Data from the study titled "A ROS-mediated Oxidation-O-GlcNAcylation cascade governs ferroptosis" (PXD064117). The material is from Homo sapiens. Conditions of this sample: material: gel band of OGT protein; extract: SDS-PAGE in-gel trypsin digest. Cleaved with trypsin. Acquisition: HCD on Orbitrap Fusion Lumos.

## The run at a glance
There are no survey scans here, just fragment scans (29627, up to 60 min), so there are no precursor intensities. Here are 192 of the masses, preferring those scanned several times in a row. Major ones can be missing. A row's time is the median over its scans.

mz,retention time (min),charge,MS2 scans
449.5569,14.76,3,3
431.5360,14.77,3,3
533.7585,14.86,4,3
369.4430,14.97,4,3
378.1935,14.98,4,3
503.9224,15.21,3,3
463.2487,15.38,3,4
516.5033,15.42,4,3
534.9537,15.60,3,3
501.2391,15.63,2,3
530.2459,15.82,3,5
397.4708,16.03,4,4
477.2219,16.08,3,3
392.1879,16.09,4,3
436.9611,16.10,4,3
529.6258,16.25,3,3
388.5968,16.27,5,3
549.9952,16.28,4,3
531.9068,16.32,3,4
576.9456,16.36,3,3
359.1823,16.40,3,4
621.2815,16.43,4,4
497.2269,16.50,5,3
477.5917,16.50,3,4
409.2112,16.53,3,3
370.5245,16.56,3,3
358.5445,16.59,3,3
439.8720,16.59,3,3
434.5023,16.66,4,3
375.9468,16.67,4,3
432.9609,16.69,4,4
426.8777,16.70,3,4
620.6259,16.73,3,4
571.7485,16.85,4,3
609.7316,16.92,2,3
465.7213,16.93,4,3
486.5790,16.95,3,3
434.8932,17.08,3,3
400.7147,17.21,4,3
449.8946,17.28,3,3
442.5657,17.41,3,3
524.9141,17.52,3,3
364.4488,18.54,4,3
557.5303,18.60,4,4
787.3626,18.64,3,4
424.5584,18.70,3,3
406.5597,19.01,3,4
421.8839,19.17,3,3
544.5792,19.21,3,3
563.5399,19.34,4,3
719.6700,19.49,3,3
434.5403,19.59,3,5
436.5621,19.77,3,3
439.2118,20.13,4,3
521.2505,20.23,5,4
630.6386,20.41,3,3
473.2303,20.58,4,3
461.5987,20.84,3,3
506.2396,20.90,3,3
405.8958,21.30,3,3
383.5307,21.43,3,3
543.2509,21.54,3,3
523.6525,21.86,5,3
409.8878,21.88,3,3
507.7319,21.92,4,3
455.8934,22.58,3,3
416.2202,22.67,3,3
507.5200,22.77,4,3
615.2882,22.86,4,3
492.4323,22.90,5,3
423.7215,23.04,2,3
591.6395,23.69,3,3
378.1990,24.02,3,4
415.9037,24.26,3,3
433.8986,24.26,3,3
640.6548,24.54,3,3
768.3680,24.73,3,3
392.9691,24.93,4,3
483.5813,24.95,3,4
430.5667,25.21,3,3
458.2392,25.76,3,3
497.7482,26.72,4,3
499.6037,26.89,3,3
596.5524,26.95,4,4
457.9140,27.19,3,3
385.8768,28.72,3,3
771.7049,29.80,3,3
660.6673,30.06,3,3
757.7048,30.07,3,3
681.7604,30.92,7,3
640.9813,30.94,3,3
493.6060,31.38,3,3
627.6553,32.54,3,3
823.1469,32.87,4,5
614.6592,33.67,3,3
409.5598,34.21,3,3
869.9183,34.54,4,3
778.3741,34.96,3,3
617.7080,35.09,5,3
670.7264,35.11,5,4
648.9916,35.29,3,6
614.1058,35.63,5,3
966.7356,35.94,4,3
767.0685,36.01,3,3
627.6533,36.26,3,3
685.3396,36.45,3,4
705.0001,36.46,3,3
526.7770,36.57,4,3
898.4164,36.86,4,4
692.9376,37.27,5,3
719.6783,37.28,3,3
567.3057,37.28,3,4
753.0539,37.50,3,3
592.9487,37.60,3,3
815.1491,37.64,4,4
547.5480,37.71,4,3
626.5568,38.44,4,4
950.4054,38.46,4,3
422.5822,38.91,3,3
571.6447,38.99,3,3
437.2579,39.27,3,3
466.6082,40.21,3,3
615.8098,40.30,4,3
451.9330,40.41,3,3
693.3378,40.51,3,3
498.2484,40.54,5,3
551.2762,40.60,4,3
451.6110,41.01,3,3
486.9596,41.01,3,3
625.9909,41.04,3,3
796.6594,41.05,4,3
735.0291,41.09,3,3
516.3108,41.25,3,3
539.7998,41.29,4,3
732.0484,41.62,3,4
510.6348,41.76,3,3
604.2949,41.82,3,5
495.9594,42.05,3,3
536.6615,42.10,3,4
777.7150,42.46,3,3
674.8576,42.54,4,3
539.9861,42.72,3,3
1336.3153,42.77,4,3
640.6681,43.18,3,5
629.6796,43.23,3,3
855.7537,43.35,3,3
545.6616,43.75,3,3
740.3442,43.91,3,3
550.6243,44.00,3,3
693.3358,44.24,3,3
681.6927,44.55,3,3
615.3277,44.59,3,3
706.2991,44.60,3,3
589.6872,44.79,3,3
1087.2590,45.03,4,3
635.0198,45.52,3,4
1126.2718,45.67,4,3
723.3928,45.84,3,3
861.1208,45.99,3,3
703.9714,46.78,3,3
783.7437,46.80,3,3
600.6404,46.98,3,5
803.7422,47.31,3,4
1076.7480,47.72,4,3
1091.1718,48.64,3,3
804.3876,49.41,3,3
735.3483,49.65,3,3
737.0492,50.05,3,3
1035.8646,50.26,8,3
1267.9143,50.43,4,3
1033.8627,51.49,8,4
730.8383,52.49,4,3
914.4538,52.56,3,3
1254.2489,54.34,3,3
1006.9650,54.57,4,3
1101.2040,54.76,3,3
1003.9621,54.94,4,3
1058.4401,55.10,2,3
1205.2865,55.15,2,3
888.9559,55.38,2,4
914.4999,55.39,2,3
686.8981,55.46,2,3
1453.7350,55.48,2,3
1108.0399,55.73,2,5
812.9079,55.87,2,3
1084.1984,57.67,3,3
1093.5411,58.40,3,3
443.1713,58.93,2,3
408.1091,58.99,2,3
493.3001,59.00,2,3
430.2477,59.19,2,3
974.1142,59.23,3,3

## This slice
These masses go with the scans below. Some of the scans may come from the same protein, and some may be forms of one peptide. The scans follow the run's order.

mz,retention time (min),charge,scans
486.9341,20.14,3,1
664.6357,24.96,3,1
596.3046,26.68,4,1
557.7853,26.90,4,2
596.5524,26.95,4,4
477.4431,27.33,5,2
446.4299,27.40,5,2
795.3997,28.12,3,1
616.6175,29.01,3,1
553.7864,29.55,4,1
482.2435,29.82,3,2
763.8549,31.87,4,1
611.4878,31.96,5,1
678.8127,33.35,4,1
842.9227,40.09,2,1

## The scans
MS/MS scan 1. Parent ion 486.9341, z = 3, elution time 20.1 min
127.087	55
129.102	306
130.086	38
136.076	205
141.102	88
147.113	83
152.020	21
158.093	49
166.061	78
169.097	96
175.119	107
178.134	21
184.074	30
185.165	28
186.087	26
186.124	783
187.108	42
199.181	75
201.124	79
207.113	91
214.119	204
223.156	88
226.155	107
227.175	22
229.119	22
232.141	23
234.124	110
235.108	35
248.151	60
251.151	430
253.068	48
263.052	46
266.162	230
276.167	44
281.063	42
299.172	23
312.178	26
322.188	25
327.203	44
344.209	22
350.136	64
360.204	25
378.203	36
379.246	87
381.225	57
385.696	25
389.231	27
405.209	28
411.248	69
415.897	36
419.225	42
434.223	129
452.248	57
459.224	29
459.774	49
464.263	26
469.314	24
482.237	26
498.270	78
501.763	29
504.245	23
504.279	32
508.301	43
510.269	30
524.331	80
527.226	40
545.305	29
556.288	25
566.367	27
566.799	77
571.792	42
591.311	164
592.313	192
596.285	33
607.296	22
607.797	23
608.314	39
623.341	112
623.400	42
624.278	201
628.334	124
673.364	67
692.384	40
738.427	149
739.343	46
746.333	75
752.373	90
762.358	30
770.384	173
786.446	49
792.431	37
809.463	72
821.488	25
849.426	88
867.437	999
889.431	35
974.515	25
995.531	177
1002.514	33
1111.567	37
Peak identities: [(129.102, "y1-H2O"), (130.086, "y1-NH3"), (136.076, "imm. Y"), (147.113, "y1"), (186.124, "a2"), (214.119, "b2"), (223.156, "int LH-CO"), (226.155, "y2-H2O"), (251.151, "int LH"), (266.162, "int HK"), (327.203, "b3"), (378.203, "y9+++"), (379.246, "int LHK"), (381.225, "y3"), (385.696, "y6++"), (415.897, "y10+++"), (434.223, "y7++"), (464.263, "b4"), (498.270, "y8++"), (510.269, "y4"), (527.226, "int PYEH"), (566.799, "y9++"), (608.314, "b10++"), (623.341, "y10++"), (624.278, "int PPYEH"), (752.373, "y6-H2O"), (770.384, "y6"), (849.426, "y7-H2O"), (867.437, "y7"), (995.531, "y8")]
Potential peptides:
* NVLHKPPYEHPK (prob. 99%)

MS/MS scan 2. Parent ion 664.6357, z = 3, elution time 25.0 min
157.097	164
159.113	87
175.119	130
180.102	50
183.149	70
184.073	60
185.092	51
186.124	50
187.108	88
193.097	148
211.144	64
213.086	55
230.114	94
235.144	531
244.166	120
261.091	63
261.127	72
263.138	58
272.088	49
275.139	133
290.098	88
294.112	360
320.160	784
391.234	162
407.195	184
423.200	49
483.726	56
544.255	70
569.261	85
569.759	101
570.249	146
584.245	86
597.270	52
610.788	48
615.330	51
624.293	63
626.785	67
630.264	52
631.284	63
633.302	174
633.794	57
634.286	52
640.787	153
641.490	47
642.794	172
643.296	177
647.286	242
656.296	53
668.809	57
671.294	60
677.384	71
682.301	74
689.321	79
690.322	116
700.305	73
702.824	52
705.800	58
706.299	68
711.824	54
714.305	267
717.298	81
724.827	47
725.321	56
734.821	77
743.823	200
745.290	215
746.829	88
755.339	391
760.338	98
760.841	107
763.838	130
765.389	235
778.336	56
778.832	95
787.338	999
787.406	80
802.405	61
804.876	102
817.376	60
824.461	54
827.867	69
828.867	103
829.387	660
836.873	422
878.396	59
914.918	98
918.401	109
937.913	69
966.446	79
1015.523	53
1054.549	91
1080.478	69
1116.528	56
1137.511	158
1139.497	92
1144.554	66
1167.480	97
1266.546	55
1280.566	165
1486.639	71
Peak identities: [(157.097, "b2"), (159.113, "int VS-CO"), (187.108, "int VS"), (230.114, "y2-CH4SO"), (235.144, "int YV-CO"), (261.127, "int LM[Oxidation]"), (263.138, "int YV"), (272.088, "int SSD-H2O"), (290.098, "int SSD"), (294.112, "y2"), (320.160, "b3"), (407.195, "y3"), (423.200, "int HPTS"), (483.726, "y8++"), (544.255, "y4"), (569.261, "y10++"), (569.759, "y10++ iso1"), (631.284, "y5"), (633.794, "y11-H2O++"), (634.286, "y11-NH3++"), (642.794, "y11++"), (643.296, "y11++ iso1"), (700.305, "y12++"), (711.824, "y13-CH4SO++"), (724.827, "b14++"), (734.821, "y13-H2O++"), (743.823, "y13++"), (755.339, "y14-CH4SO++"), (765.389, "y7-CH4SO"), (778.336, "y14-H2O++"), (778.832, "y14-NH3++"), (787.338, "y14++"), (804.876, "y15-CH4SO++"), (827.867, "y15-H2O++"), (829.387, "y7"), (836.873, "y15++"), (918.401, "y16++"), (937.913, "y17-H2O++"), (966.446, "y8"), (1137.511, "y10"), (1486.639, "y13")]
Potential peptides:
* VGYVSSDFGNHPTSHLM[Oxidation]Q (prob. 99%)

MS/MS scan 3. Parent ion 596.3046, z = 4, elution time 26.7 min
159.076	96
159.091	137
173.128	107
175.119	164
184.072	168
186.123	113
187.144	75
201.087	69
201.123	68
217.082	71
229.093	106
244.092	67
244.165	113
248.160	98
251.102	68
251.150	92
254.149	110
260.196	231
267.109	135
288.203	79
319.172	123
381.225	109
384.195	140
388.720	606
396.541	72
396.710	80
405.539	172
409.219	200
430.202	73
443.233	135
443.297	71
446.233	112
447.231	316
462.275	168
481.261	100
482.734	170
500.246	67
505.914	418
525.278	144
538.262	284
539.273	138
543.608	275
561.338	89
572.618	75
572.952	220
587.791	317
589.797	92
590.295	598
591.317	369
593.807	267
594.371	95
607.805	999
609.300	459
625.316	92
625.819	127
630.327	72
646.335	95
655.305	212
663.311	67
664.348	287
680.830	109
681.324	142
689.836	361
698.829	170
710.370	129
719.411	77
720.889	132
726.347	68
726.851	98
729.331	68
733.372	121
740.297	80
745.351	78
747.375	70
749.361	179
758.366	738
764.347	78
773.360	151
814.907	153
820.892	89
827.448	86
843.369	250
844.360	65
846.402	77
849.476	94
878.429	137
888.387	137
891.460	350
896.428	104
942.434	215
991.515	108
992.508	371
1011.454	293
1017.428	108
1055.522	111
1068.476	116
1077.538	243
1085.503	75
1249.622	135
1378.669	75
Peak identities: [(248.160, "y2"), (396.710, "b7++"), (405.539, "b11+++"), (443.233, "b12+++"), (482.734, "b9++"), (539.273, "b10++"), (607.805, "b11++"), (646.335, "b6-H2O"), (664.348, "b6"), (720.889, "b13++"), (729.331, "y6"), (747.375, "y19+++"), (827.448, "b15++"), (843.369, "y7"), (942.434, "y8"), (991.515, "y9-CH4SO"), (1055.522, "y9"), (1077.538, "b10")]
Potential peptides:
* AADRIHQDGIHILVNM[Oxidation]NGYTK (prob. 99%)

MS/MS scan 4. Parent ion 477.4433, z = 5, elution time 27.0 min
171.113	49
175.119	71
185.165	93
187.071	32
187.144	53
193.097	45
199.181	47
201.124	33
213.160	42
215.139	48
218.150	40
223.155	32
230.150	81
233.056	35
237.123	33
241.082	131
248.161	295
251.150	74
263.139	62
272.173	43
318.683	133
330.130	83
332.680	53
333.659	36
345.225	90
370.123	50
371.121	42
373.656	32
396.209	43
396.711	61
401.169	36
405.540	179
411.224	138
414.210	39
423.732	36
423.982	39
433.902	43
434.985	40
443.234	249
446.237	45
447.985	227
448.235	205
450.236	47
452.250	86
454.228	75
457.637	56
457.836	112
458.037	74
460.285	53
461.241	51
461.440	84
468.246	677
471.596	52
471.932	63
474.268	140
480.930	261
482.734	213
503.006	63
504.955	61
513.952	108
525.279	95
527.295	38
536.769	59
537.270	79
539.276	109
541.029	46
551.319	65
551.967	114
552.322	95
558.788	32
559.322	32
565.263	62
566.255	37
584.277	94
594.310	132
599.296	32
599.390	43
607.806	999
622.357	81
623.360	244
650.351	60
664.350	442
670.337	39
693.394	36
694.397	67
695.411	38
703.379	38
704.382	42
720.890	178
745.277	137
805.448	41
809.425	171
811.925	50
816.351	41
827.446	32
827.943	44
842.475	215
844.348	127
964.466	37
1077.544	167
Relative to scan 3, this peptide measures about 0.99 Da heavier. Shared peaks include scan 3's b10, b10++, b11++, b11+++, b12+++, b13++, b15++ and y2. Shifted by that mass: that scan's y7 to 844.348.
Peak identities: [(171.113, "int GI"), (185.165, "int LV-CO"), (187.071, "int AD"), (213.160, "int LV"), (223.155, "int IH-CO"), (230.150, "y2-H2O"), (248.161, "y2"), (251.150, "int IH"), (332.680, "b6++"), (396.711, "b7++"), (405.540, "b11+++"), (411.224, "y3"), (414.210, "b4"), (443.234, "b12+++"), (450.236, "y4-H2O"), (454.228, "b8++"), (468.246, "y4"), (480.930, "b13+++"), (482.734, "b9++"), (513.952, "b14+++"), (527.295, "b5"), (539.276, "b10++"), (551.967, "b15+++"), (565.263, "y5-H2O"), (599.296, "b11-NH3++"), (607.806, "b11++"), (664.350, "b6"), (720.890, "b13++"), (827.446, "b15++"), (827.943, "b15++ iso1"), (844.348, "y7"), (964.466, "b9"), (1077.544, "b10")]
Potential peptides:
* AADRIHQDGIHILVNM[Oxidation]N[Deamidated]GYTK (prob. 75%)
* AADRIHQDGIHILVN[Deamidated]M[Oxidation]NGYTK (prob. 15%)

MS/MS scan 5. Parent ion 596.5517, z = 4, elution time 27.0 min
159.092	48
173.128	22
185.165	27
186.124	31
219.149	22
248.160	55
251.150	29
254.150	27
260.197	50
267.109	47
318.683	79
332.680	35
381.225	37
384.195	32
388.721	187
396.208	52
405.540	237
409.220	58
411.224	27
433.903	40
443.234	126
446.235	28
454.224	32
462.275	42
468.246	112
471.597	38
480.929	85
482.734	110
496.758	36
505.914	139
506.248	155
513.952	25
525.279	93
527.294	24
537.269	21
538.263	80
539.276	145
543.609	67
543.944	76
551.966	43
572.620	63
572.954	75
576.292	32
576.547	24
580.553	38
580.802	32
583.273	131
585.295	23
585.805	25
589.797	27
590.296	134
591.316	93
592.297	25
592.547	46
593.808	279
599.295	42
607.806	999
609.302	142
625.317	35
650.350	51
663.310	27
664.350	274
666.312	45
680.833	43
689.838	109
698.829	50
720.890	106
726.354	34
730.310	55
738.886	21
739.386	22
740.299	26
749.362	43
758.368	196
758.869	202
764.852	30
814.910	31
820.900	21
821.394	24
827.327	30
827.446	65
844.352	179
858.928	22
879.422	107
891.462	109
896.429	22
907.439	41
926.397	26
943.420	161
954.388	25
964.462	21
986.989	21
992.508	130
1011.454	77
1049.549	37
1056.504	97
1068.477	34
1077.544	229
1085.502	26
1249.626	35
Compared with scan 3, the neutral mass is about 0.99 Da heavier. The peaks in common include scan 3's b10, b10++, b11++, b11+++, b12+++, b13++, b15++ and y2. Shifted by that mass: that scan's y6 to 730.310, y7 to 844.352, y8 to 943.420, y9 to 1056.504.
Peak identities: [(248.160, "y2"), (251.150, "int IH"), (332.680, "b6++"), (405.540, "b11+++"), (411.224, "y3"), (443.234, "b12+++"), (454.224, "b8++"), (468.246, "y4"), (480.929, "b13+++"), (482.734, "b9++"), (513.952, "b14+++"), (527.294, "b5"), (539.276, "b10++"), (551.966, "b15+++"), (576.292, "y10-H2O++"), (580.553, "precursor-CH4SO++++"), (580.802, "precursor-CH4SO++++ iso1"), (583.273, "y5"), (585.295, "y10++"), (592.297, "precursor-NH3++++"), (592.547, "precursor-NH3++++ iso1"), (599.295, "b11-NH3++"), (607.806, "b11++"), (664.350, "b6"), (666.312, "y6-CH4SO"), (720.890, "b13++"), (730.310, "y6"), (738.886, "y13++"), (739.386, "y13++ iso1"), (827.327, "y7-NH3"), (827.446, "b15++"), (844.352, "y7"), (879.422, "y8-CH4SO"), (907.439, "b8"), (926.397, "y8-NH3"), (943.420, "y8"), (964.462, "b9"), (986.989, "b18++"), (992.508, "y9-CH4SO"), (1049.549, "a10"), (1056.504, "y9"), (1077.544, "b10")]
Potential peptides:
* AADRIHQDGIHILVNM[Oxidation]N[Deamidated]GYTK (prob. 99%)

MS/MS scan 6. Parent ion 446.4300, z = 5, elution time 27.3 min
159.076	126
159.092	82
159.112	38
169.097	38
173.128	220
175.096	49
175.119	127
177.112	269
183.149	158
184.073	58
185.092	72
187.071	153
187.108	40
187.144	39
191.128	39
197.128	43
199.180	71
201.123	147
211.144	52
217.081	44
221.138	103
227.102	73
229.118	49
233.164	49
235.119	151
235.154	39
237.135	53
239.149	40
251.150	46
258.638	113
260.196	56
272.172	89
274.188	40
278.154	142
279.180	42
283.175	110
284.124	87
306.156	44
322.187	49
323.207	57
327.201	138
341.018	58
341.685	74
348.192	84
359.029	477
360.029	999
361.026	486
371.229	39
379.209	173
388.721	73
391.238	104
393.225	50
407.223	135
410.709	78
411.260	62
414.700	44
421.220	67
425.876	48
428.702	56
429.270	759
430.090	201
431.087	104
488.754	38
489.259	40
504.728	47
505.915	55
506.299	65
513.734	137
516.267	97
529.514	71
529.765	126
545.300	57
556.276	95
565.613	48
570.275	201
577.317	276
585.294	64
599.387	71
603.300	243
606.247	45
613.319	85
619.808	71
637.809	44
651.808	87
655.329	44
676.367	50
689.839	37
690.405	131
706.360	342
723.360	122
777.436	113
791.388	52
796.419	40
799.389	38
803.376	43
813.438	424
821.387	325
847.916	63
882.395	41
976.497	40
Peak identities: [(175.119, "y1"), (183.149, "a2"), (211.144, "b2"), (258.638, "y4++"), (322.187, "y2"), (379.209, "y3"), (407.223, "y7++"), (488.754, "y8++"), (489.259, "y8++ iso1"), (516.267, "y4"), (545.300, "y9++"), (565.613, "y14+++"), (570.275, "b10++"), (585.294, "y5-H2O"), (603.300, "y5"), (799.389, "y13++"), (813.438, "y7"), (847.916, "y14++"), (976.497, "y8")]
Potential peptides:
* LPSVHPHHSM[Oxidation]LYPLSHGFR (prob. 99%)

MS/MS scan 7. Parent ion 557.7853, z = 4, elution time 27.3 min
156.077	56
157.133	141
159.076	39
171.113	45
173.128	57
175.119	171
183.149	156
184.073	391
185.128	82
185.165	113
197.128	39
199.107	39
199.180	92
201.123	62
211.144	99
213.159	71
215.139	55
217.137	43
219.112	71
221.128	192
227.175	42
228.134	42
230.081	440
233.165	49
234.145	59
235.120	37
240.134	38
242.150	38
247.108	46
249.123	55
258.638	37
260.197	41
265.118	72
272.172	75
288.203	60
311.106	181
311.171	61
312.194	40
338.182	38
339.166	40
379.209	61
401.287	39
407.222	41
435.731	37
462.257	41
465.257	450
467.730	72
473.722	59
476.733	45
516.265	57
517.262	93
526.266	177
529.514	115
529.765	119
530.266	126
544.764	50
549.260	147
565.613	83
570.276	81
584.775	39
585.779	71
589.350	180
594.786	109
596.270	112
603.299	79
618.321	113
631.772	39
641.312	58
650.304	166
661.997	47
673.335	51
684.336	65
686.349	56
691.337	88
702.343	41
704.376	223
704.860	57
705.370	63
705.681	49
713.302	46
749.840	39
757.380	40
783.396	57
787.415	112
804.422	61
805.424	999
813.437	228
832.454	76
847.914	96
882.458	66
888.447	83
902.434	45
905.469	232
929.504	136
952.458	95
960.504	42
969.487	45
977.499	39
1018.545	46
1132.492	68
Same neutral mass as scan 6, in a different charge state and at about the same time. Shared peaks include scan 6's y3, y4, y4++, y5, y7, y7++, y14++ and y14+++.
Peak identities: [(175.119, "y1"), (183.149, "a2"), (211.144, "b2"), (258.638, "y4++"), (379.209, "y3"), (407.222, "y7++"), (516.265, "y4"), (529.514, "y18++++"), (529.765, "y18++++ iso1"), (565.613, "y14+++"), (570.276, "b10++"), (603.299, "y5"), (673.335, "y17+++"), (705.681, "y18+++"), (813.437, "y7"), (847.914, "y14++"), (905.469, "b8")]
Potential peptides:
* LPSVHPHHSM[Oxidation]LYPLSHGFR (prob. 99%)

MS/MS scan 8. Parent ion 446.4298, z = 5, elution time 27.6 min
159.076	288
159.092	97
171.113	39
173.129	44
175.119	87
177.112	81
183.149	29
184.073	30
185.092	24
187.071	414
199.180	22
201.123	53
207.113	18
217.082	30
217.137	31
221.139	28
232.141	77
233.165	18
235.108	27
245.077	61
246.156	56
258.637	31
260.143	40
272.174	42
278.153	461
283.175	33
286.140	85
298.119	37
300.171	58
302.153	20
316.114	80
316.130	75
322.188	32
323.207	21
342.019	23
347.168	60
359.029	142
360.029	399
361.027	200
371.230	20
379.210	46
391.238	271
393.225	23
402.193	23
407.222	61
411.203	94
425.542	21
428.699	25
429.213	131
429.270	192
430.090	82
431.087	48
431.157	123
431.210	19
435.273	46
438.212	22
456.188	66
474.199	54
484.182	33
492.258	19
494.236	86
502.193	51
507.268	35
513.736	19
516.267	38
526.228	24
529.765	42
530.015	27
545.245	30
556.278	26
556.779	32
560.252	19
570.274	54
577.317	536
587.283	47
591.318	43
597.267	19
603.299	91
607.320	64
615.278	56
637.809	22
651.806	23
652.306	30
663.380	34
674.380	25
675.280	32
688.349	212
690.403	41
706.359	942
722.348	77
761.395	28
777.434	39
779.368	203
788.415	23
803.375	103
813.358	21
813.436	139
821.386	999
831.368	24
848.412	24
Same neutral mass as scan 7, in a different charge state and at about the same time. Recurring here: that scan's b10++, y1, y3, y4, y4++, y5, y7 and y7++.
Peak identities: [(175.119, "y1"), (183.149, "a2"), (258.637, "y4++"), (302.153, "y5++"), (322.188, "y2"), (379.210, "y3"), (407.222, "y7++"), (516.267, "y4"), (570.274, "b10++"), (603.299, "y5"), (722.348, "y12-NH3++"), (813.436, "y7")]
Potential peptides:
* LPSVHPHHSM[Oxidation]LYPLSHGFR (prob. 90%)

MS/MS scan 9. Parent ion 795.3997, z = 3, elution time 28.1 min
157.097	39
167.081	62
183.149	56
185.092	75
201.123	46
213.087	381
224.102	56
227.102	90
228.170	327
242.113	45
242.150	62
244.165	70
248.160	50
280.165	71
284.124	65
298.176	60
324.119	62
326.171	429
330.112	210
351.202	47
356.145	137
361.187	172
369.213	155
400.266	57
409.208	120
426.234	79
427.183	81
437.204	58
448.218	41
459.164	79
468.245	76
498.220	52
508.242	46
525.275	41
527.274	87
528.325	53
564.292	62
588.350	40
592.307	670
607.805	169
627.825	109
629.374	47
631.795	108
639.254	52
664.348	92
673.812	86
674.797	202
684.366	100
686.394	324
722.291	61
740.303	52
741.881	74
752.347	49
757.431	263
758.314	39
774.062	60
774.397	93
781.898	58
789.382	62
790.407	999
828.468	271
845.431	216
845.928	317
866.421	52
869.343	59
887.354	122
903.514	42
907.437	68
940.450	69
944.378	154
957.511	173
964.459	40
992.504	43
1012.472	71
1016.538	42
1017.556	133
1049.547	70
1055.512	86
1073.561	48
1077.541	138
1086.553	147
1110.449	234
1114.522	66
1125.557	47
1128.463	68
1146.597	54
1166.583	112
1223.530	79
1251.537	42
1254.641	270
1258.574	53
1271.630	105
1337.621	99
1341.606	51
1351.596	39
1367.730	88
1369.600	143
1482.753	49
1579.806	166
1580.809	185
Peak identities: [(248.160, "y2"), (468.245, "y4"), (607.805, "b11++"), (664.348, "b6"), (774.397, "b7-H2O"), (789.382, "precursor-NH3+++"), (907.437, "b8"), (964.459, "b9"), (992.504, "y9-CH4SO"), (1049.547, "a10"), (1077.541, "b10")]
Potential peptides:
* AADRIHQDGIHILVNM[Oxidation]N[Deamidated]GYTK as its M+1 isotope (prob. 55%)
* AADRIHQDGIHILVN[Deamidated]M[Oxidation]NGYTK as its M+1 isotope (prob. 10%)

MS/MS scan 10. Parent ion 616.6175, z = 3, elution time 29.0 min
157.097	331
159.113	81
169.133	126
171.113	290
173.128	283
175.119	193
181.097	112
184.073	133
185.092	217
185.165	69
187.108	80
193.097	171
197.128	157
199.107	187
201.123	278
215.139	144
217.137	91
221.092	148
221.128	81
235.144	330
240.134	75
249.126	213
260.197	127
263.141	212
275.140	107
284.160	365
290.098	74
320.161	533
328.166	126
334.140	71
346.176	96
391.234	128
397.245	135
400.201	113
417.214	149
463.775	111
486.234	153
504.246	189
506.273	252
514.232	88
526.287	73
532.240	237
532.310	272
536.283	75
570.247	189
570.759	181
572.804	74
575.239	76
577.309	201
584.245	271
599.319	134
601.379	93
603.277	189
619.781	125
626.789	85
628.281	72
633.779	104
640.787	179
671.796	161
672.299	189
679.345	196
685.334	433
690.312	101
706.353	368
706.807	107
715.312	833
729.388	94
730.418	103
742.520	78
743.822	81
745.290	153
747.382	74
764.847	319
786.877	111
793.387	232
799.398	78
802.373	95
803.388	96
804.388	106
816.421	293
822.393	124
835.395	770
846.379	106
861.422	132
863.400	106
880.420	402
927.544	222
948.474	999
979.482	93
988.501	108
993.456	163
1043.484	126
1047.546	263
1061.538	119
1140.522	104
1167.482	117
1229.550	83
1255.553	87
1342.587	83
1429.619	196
Against scan 2, the neutral mass is about 144.05 Da lighter. Shared peaks include scan 2's b2 and b3. Shifted by that mass: scan 2's y3 to 263.141 (y2 here), y4 to 400.201 (y3 here), y7 to 685.334 (y6 here), y8 to 822.393 (y7 here), y10 to 993.456 (y9 here).
Peak identities: [(157.097, "b2"), (263.141, "y2"), (290.098, "int SSD"), (320.161, "b3"), (400.201, "y3"), (536.283, "int PTSHL"), (628.281, "y11++"), (671.796, "y12++"), (672.299, "b13-H2O++"), (685.334, "y6"), (690.312, "b7-H2O"), (715.312, "y13++"), (764.847, "y14++"), (804.388, "y7-H2O"), (822.393, "y7"), (846.379, "y15++"), (993.456, "y9"), (1140.522, "y10"), (1255.553, "y11"), (1342.587, "y12"), (1429.619, "y13")]
Potential peptides:
* VGYVSSDFGNHPTSHLM (prob. 99%)

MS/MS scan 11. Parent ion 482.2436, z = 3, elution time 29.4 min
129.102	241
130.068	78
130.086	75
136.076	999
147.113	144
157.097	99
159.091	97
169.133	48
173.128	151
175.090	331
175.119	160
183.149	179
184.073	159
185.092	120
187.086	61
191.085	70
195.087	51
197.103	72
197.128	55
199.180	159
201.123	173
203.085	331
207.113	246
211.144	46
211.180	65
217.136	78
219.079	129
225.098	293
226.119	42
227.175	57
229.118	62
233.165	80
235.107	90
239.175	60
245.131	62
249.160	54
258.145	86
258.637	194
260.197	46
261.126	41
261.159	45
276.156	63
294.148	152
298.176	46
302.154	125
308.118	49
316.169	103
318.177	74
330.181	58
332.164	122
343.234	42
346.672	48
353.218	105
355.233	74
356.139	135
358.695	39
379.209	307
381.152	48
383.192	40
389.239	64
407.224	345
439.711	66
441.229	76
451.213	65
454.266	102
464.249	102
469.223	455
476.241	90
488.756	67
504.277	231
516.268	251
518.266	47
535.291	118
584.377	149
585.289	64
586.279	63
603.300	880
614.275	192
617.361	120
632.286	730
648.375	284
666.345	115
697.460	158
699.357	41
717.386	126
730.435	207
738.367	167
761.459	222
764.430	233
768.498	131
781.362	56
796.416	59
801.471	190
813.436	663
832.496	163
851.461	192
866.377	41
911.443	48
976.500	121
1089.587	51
Relative to scan 7, this peptide measures about 783.40 Da lighter. Recurring here: scan 7's y1, y3, y4, y4++, y5, y7 and y7++.
Peak identities: [(136.076, "imm. Y"), (173.128, "int LS-CO"), (175.119, "y1"), (183.149, "int PL-CO"), (191.085, "int SM-CO"), (195.087, "int HG"), (197.103, "a2"), (201.123, "int LS"), (211.144, "int PL"), (217.136, "int ML-CO"), (219.079, "int SM"), (225.098, "b2"), (245.131, "int ML"), (258.637, "y4++"), (298.176, "int PLS"), (302.154, "y5++"), (332.164, "int SML"), (356.139, "b3"), (358.695, "y6++"), (379.209, "y3"), (407.224, "y7++"), (441.229, "a4"), (451.213, "b4-H2O"), (469.223, "b4"), (476.241, "precursor-H2O+++"), (488.756, "y8++"), (516.268, "y4"), (585.289, "y5-H2O"), (586.279, "y5-NH3"), (603.300, "y5"), (614.275, "b5-H2O"), (632.286, "b5"), (699.357, "y6-NH3"), (796.416, "y7-NH3"), (813.436, "y7"), (911.443, "b8-H2O"), (976.500, "y8"), (1089.587, "y9")]
Potential peptides:
* HSMLYPLSHGFR (prob. 99%)

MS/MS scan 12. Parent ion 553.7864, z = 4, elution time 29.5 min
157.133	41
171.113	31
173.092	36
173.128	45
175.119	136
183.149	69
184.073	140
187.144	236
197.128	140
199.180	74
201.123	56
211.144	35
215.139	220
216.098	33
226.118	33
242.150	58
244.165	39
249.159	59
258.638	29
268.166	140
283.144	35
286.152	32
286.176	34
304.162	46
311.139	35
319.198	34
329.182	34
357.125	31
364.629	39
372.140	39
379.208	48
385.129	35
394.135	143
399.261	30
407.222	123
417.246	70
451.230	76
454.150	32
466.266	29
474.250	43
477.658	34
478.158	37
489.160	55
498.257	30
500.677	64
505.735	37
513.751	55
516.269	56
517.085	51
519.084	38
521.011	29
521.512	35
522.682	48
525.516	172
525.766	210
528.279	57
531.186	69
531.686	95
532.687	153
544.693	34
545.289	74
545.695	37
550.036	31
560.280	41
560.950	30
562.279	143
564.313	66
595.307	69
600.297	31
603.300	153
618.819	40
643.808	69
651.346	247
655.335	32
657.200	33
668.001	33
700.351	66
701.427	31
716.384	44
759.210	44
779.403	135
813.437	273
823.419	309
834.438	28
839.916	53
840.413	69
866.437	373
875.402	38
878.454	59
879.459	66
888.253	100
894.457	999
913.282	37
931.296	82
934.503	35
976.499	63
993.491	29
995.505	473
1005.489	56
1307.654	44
Against scan 7, this peptide measures about 16.00 Da lighter. Shared peaks include that scan's b2, y1, y3, y4, y4++, y5, y7 and y7++. Moved by the same mass, divided by the ion's charge: scan 7's b10++ to 562.279, y14++ to 839.916, y14+++ to 560.280, y17+++ to 668.001, y18++++ to 525.516.
Peak identities: [(175.119, "y1"), (183.149, "a2"), (211.144, "b2"), (258.638, "y4++"), (379.208, "y3"), (407.222, "y7++"), (498.257, "y4-H2O"), (516.269, "y4"), (525.516, "y18++++"), (525.766, "y18++++ iso1"), (560.280, "y14+++"), (562.279, "b10++"), (603.300, "y5"), (618.819, "b11++"), (668.001, "y17+++"), (700.351, "b12++"), (716.384, "y6"), (813.437, "y7"), (839.916, "y14++"), (840.413, "y14++ iso1"), (976.499, "y8"), (1307.654, "y11")]
Potential peptides:
* LPSVHPHHSMLYPLSHGFR (prob. 99%)

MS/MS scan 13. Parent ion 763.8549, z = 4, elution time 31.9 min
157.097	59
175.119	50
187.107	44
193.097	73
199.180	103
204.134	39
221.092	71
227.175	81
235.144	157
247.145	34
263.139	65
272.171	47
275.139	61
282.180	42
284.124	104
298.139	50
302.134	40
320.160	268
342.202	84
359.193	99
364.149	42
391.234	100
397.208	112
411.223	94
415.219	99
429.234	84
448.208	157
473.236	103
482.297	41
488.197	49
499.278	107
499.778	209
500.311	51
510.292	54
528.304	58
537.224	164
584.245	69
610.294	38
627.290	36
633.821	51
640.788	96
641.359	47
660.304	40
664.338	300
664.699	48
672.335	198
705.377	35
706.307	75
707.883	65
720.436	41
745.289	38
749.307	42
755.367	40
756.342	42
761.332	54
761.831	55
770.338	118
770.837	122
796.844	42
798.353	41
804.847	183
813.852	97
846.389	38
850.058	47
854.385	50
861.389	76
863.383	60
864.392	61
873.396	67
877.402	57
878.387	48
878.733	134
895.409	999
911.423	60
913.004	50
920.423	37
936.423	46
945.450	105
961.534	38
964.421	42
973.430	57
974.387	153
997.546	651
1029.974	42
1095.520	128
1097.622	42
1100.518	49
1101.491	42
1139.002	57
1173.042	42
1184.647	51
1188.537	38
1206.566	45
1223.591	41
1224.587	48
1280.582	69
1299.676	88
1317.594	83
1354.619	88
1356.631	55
Compared with scan 10, the neutral mass is about 1204.56 Da heavier. The peaks in common include that scan's b2 and b3. Shifted by that mass, divided by the ion's charge: that scan's y13++ to 1317.594 (y24++ here).
Peak identities: [(157.097, "b2"), (320.160, "b3"), (359.193, "y3"), (448.208, "y8++"), (473.236, "y4"), (537.224, "int PGMHN"), (610.294, "y5"), (798.353, "y7"), (877.402, "y8-H2O"), (878.387, "y8-NH3"), (878.733, "y24+++"), (895.409, "y8"), (945.450, "y17++"), (1095.520, "y10"), (1173.042, "y21++"), (1206.566, "y11-NH3"), (1223.591, "y11"), (1224.587, "y11 iso1"), (1317.594, "y24++"), (1354.619, "y12")]
Potential peptides:
* VGYVSSDFGNHPTSHLMQSIPGMHNPDK (prob. 99%)

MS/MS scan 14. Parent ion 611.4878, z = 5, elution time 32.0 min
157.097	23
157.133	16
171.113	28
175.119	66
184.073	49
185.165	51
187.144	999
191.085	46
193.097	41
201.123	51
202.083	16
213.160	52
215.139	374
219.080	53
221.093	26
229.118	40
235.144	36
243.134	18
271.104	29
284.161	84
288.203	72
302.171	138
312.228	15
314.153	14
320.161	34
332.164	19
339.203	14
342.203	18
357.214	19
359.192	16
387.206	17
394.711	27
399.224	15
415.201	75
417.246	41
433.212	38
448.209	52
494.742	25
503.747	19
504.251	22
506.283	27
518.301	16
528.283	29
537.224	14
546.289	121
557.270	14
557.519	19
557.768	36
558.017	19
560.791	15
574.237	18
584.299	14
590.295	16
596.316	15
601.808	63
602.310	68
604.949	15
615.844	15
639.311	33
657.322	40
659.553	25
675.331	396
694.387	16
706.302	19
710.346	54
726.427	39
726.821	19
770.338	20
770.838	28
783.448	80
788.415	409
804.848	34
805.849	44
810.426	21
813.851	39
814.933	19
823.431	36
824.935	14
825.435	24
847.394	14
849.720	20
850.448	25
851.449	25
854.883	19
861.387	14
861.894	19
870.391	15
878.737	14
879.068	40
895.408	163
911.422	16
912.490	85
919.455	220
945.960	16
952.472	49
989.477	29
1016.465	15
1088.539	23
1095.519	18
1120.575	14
Peak identities: [(157.097, "b2"), (320.161, "b3"), (359.192, "y3"), (448.209, "y8++"), (849.720, "y23+++"), (878.737, "y24+++"), (879.068, "y24+++ iso1"), (895.408, "y8"), (1095.519, "y10")]
Potential peptides:
* VGYVSSDFGNHPTSHLMQSIPGMHNPDK as its M+1 isotope (prob. 45%)

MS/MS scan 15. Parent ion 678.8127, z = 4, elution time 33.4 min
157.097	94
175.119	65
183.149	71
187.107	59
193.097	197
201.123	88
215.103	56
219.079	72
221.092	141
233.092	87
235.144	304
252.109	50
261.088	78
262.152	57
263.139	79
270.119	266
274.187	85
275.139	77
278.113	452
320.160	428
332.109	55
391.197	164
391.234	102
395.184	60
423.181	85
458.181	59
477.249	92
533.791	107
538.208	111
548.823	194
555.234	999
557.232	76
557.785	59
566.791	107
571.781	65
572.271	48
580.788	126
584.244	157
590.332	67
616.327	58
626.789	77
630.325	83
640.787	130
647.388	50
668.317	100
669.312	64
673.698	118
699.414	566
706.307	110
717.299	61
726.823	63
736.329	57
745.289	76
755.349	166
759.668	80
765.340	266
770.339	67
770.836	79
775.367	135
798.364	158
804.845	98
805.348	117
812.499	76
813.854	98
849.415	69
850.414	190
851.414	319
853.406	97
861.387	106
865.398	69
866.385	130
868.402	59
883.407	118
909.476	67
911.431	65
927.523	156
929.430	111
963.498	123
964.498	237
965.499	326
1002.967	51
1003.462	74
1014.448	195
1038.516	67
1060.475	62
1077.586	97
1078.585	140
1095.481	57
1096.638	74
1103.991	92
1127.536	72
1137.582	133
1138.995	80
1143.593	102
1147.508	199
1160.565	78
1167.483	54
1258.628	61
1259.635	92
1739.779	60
Against scan 13, this peptide measures about 340.17 Da lighter. Shared peaks include scan 13's b2 and b3. Shifted by that mass: that scan's y5 to 270.119 (y2 here), y7 to 458.181 (y4 here), y8 to 555.234 (y5 here), y10 to 755.349 (y7 here), y11 to 883.407 (y8 here).
Peak identities: [(157.097, "b2"), (252.109, "y2-H2O"), (270.119, "y2"), (320.160, "b3"), (423.181, "int PGMH"), (458.181, "y4"), (538.208, "y5-NH3"), (555.234, "y5"), (668.317, "y6"), (736.329, "y20+++"), (755.349, "y7"), (765.340, "y21+++"), (775.367, "y14++"), (798.364, "y22+++"), (865.398, "y8-H2O"), (866.385, "y8-NH3"), (883.407, "y8"), (929.430, "y17++"), (1002.967, "y18++"), (1003.462, "y18++ iso1"), (1014.448, "y9"), (1060.475, "y19++"), (1095.481, "y20-NH3++"), (1103.991, "y20++"), (1127.536, "y10"), (1138.995, "y21-NH3++"), (1147.508, "y21++")]
Potential peptides:
* VGYVSSDFGNHPTSHLMQSIPGMHN (prob. 99%)

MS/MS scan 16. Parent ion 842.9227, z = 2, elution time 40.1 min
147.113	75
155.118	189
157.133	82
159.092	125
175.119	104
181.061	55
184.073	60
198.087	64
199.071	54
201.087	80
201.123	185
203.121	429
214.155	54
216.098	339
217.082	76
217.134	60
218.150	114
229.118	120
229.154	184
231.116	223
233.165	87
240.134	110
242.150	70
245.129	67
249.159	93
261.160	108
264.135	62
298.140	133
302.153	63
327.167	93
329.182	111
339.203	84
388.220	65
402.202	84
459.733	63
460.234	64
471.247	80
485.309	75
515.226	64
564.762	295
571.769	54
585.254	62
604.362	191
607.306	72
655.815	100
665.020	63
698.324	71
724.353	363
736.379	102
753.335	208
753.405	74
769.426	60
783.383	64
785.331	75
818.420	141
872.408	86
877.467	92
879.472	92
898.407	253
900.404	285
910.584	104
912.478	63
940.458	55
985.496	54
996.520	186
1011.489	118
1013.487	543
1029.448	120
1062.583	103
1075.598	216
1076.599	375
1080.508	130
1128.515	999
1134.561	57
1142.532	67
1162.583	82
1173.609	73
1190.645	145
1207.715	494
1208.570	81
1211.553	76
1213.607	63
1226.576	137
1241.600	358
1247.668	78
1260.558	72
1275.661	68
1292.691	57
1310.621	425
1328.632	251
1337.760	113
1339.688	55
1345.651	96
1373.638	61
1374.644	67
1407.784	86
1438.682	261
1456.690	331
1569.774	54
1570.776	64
Peak identities: [(203.121, "a2"), (229.154, "y2"), (231.116, "b2"), (302.153, "b3"), (329.182, "int LSQ"), (339.203, "y3-H2O"), (564.762, "b10++"), (655.815, "b12-H2O++"), (753.335, "b7"), (872.408, "a8"), (900.404, "b8"), (985.496, "a9"), (1013.487, "b9"), (1128.515, "b10"), (1213.607, "a11"), (1241.600, "b11"), (1310.621, "b12-H2O"), (1328.632, "b12"), (1438.682, "b13-H2O"), (1456.690, "b13"), (1569.774, "b14"), (1570.776, "b14 iso1")]
Potential peptides:
* VMAEANHFIDLSQIP (prob. 99%)

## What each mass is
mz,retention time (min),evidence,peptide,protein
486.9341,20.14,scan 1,NVLHKPPYEHPK,OGT
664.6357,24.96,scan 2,VGYVSSDFGNHPTSHLM[Oxidation]Q,OGT
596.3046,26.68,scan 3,AADRIHQDGIHILVNM[Oxidation]NGYTK,OGT
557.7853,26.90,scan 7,LPSVHPHHSM[Oxidation]LYPLSHGFR,OGT
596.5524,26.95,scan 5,AADRIHQDGIHILVNM[Oxidation]N[Deamidated]GYTK,OGT
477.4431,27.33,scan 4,AADRIHQDGIHILVNM[Oxidation]N[Deamidated]GYTK (uncertain),OGT
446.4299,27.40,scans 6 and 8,LPSVHPHHSM[Oxidation]LYPLSHGFR,OGT
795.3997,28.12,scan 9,AADRIHQDGIHILVNM[Oxidation]N[Deamidated]GYTK as its M+1 isotope (uncertain),"OGT, if the peptide is right"
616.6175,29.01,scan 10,VGYVSSDFGNHPTSHLM,OGT
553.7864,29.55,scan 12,LPSVHPHHSMLYPLSHGFR,OGT
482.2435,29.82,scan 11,HSMLYPLSHGFR,OGT
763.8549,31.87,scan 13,VGYVSSDFGNHPTSHLMQSIPGMHNPDK,OGT
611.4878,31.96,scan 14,VGYVSSDFGNHPTSHLMQSIPGMHNPDK as its M+1 isotope (only a guess),"OGT, if the peptide is right"
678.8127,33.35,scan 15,VGYVSSDFGNHPTSHLMQSIPGMHN,OGT
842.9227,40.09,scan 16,VMAEANHFIDLSQIP,OGT

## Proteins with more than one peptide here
- Scans 1, 2, 3, 4, 5, 6, 7, 8, 10, 11, 12, 13, 15 and 16: 9 peptides of UDP-N-acetylglucosamine--peptide N-acetylglucosaminyltransferase 110 kDa subunit (OGT, O15294). These scans cover residues 502-520, 536-547, 558-585, 605-619 and 624-644 of its 1046 residues. Scans 9 and 14 may belong here too.